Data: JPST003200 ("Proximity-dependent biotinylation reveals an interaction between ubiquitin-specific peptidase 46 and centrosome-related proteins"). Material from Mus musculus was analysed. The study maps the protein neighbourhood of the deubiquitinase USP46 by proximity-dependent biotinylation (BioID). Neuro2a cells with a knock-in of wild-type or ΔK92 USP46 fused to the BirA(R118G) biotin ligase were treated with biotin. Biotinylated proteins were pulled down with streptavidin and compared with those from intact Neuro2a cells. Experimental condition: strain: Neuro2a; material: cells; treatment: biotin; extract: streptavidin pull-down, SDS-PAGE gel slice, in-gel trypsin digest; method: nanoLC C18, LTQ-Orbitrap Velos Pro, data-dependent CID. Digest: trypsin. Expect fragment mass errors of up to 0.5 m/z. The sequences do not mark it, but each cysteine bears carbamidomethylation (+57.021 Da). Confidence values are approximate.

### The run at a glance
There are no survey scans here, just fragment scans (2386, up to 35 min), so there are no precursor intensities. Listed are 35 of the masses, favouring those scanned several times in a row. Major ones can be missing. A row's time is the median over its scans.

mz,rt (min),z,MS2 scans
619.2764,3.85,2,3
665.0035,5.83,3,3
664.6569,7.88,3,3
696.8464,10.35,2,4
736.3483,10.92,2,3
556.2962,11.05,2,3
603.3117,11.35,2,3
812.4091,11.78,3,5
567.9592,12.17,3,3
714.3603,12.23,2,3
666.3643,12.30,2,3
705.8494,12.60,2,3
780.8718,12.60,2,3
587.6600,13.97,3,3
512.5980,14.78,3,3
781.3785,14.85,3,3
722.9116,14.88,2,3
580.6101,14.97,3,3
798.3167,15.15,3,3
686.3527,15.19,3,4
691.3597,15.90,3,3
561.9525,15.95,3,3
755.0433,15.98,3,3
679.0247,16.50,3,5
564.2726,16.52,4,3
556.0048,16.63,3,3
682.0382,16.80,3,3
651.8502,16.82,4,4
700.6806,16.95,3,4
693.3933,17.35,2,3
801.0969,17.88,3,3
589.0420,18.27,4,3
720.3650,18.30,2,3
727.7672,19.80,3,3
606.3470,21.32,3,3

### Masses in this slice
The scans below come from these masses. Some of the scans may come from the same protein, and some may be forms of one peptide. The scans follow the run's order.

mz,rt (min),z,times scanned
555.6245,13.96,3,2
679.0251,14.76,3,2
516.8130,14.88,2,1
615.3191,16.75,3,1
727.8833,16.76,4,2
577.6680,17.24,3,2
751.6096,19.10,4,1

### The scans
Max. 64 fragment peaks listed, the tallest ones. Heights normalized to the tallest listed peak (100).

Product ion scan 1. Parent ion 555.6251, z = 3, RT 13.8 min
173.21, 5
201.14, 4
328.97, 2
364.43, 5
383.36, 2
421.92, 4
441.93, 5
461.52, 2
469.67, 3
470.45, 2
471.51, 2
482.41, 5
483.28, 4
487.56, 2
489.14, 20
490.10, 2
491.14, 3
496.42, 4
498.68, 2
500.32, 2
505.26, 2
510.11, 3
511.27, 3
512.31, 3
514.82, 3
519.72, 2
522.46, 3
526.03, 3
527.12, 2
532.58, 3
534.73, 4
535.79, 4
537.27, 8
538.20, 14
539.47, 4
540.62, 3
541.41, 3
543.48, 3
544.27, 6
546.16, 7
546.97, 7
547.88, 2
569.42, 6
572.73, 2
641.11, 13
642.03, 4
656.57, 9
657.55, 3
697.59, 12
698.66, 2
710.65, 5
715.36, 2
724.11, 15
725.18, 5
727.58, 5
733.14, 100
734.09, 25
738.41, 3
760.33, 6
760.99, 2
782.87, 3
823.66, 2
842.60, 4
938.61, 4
Assigned peaks: 482.41: y4, 569.42: y5 +S, 656.57: y6 +S, 727.58: y7 +A, 842.60: y8 +D, 471.51: y9(2+) +V, 641.11: y12(2+) +HSD, 697.59: y13(2+) +I, 733.14: y14(2+) +A, 489.14: y14(3+), 201.14: b2 +TV, 522.46: b5 +AIH, 938.61: b9, 724.11: y14-H2O(2+), 173.21: a2, 657.55: y6 iso1
Candidates, best first:
- TVAIHSDVDASSVHVK (very strong)
Source protein: Propionyl-CoA carboxylase alpha chain, mitochondrial (Pcca, Q91ZA3)

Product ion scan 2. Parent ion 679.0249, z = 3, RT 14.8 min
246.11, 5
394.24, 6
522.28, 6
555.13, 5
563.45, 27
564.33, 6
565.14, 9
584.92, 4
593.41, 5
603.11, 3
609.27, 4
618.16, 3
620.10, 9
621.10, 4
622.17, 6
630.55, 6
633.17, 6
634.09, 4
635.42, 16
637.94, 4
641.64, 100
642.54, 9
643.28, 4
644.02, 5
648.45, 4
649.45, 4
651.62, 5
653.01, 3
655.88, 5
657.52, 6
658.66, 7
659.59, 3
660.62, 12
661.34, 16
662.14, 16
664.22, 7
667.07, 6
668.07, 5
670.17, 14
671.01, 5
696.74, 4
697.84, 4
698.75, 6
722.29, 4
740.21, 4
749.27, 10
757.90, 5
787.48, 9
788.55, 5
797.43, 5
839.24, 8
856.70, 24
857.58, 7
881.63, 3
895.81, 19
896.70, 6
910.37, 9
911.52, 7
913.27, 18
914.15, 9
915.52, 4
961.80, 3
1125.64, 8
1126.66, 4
Assigned peaks: 246.11: y2 +AR, 593.41: y5 +AFE, 787.48: y7 +GH, 915.52: y8 +Q, 1125.64: y10 +PL, 563.45: y10(2+), 620.10: y11(2+) +I, 749.27: y13(2+) +EE, 856.70: y15(2+) +SQ, 913.27: y16(2+) +L, 641.64: y17(3+) +P, 797.43: b7, 910.37: b8 +I, 895.81: b16(2+), 788.55: y7 iso1, 1126.66: y10 iso1
Candidates, best first:
- IPLSQEEIPLQGHAFEAR (very strong)
Source protein: Methylcrotonoyl-CoA carboxylase subunit alpha, mitochondrial (Mccc1, Q99MR8)

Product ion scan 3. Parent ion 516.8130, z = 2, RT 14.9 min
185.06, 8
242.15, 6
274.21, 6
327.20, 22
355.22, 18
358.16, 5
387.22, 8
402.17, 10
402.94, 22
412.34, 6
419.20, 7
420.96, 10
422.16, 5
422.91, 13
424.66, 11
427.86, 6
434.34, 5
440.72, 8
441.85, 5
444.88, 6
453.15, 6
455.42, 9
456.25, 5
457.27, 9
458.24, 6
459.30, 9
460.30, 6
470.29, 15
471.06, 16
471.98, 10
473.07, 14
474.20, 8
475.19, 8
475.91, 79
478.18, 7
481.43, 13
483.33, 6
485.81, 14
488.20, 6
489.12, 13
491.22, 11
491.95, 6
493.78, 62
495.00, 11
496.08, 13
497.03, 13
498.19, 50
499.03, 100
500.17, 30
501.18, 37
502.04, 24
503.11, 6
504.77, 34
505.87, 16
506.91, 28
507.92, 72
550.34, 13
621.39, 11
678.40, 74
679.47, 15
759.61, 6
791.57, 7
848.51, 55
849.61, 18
Assigned peaks: 274.21: y2 +VR, 387.22: y3 +L, 550.34: y4 +Y, 621.39: y5 +A, 678.40: y6 +G, 791.57: y7 +I, 848.51: y8 +G, 424.66: y8(2+), 481.43: y9(2+) +I, 185.06: b2 +AI, 242.15: b3 +G, 355.22: b4 +I, 412.34: b5 +G, 483.33: b6 +A, 759.61: b8 +YL, 327.20: a4, 507.92: prec-H2O(2+), 679.47: y6 iso1, 849.61: y8 iso1
Candidates, best first:
- AIGIGAYLVR (strong)
- ALGIGAYLVR (very weak)
Mass alone cannot separate the I and L versions.
Source protein: Acetyl-CoA carboxylase 1 (Acaca, Q5SWU9) (or a close relative)

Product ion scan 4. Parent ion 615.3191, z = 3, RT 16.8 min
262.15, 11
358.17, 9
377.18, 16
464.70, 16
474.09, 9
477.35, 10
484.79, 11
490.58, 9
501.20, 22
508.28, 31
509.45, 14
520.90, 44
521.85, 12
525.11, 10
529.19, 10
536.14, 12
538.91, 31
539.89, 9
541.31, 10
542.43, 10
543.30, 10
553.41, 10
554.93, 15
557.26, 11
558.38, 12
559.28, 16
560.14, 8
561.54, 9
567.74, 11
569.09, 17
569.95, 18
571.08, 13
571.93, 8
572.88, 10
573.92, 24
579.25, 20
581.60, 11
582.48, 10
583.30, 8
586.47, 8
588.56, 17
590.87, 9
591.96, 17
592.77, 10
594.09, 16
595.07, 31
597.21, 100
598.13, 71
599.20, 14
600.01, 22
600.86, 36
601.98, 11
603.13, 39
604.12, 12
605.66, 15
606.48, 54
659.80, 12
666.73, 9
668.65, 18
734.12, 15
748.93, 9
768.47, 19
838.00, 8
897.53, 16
Assigned peaks: 262.15: y2 +SR, 377.18: y3 +D, 508.28: y4 +M, 768.47: y6 +FI, 897.53: y7 +E, 561.54: b5, 474.09: b10(2+), 668.65: b13(2+) +EFI, 734.12: b14(2+) +M, 603.13: b12-H2O(2+), 509.45: y4 iso1
Candidates, best first:
- AVKYVGAGTVEFIMDSR selected as M+1 (very weak)
Source protein: Methylcrotonoyl-CoA carboxylase subunit alpha, mitochondrial (Mccc1, Q99MR8), if the peptide is right

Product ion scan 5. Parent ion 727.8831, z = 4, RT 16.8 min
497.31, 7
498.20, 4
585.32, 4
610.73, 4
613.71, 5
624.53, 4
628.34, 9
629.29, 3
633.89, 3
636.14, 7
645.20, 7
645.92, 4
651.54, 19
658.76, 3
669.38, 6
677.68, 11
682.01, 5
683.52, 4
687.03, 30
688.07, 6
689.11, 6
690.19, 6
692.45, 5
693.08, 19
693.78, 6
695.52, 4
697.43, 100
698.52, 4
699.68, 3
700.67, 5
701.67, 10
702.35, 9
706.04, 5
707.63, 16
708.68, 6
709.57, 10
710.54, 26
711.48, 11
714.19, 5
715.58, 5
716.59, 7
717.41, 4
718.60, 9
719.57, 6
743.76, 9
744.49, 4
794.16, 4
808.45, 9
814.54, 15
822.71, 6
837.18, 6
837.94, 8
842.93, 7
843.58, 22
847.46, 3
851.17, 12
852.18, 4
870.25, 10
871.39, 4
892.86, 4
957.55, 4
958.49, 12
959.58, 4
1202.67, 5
Assigned peaks: none
Candidates, best first: unidentified

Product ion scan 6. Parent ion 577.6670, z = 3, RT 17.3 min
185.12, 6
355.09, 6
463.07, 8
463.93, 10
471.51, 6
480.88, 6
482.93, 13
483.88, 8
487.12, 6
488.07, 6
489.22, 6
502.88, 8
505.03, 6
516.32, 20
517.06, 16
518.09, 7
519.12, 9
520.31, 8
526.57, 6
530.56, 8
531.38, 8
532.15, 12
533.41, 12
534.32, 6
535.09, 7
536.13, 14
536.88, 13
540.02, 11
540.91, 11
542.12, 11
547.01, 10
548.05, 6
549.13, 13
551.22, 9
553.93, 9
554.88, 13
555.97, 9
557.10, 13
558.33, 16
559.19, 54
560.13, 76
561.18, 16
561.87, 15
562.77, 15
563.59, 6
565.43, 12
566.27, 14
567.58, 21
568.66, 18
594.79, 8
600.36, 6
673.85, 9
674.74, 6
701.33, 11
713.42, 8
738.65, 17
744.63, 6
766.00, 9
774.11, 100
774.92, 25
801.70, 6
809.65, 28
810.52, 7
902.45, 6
Assigned peaks: 471.51: y4, 600.36: y5 +E, 713.42: y6 +L, 560.13: y9(2+) +KFM, 673.85: y11(2+) +LN, 738.65: y12(2+) +E, 774.11: y13(2+) +A, 809.65: y14(2+) +A, 185.12: b2 +LA, 566.27: b10(2+), 463.93: b12(3+) +EK, 744.63: b13(2+) +V
Candidates, best first:
- LAAELNKFMLEKVPK (very strong)
Source protein: Propionyl-CoA carboxylase alpha chain, mitochondrial (Pcca, Q91ZA3)

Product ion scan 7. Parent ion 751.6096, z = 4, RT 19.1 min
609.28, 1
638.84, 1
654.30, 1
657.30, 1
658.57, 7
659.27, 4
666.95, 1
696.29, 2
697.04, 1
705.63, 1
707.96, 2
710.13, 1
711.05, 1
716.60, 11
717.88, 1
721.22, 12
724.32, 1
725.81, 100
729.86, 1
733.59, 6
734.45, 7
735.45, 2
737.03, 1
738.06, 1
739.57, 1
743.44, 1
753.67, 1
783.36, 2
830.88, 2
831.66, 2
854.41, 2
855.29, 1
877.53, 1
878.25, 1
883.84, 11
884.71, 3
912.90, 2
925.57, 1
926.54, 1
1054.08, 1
Assigned peaks: none
Candidates, best first: no confident match

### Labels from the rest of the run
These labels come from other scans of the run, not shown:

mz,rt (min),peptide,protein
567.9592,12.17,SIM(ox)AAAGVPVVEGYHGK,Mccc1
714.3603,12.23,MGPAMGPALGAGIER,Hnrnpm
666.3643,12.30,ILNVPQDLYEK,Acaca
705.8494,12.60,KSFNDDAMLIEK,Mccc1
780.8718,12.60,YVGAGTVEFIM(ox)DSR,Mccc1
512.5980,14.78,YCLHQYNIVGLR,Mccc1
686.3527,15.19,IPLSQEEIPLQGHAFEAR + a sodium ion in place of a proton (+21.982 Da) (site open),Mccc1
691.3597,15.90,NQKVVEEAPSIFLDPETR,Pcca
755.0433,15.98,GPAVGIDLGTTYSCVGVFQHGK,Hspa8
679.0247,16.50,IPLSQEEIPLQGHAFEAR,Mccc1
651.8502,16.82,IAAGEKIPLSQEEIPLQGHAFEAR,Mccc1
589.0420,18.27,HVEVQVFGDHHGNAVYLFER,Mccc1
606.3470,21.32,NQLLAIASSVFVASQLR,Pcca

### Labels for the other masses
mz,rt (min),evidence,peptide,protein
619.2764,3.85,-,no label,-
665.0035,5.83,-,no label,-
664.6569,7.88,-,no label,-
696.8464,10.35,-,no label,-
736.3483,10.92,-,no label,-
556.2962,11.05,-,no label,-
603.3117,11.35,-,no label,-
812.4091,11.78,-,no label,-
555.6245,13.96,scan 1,TVAIHSDVDASSVHVK,Pcca
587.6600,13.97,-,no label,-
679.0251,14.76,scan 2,IPLSQEEIPLQGHAFEAR,Mccc1
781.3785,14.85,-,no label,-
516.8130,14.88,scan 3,AIGIGAYLVR,Acaca (or a close relative)
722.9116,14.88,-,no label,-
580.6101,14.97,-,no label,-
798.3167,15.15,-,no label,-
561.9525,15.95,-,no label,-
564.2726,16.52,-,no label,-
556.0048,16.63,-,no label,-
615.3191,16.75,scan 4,AVKYVGAGTVEFIMDSR selected as M+1 (only a guess),"Mccc1, if the peptide is right"
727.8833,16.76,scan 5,no label,-
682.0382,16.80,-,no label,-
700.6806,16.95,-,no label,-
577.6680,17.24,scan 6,LAAELNKFMLEKVPK,Pcca
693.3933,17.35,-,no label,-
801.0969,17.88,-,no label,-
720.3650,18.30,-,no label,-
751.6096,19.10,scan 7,no label,-
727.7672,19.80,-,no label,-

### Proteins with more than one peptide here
- Scans 1 and 6: 2 peptides of Propionyl-CoA carboxylase alpha chain, mitochondrial (Pcca, Q91ZA3). These scans cover residues 85-100 and 638-652 of its 724 residues.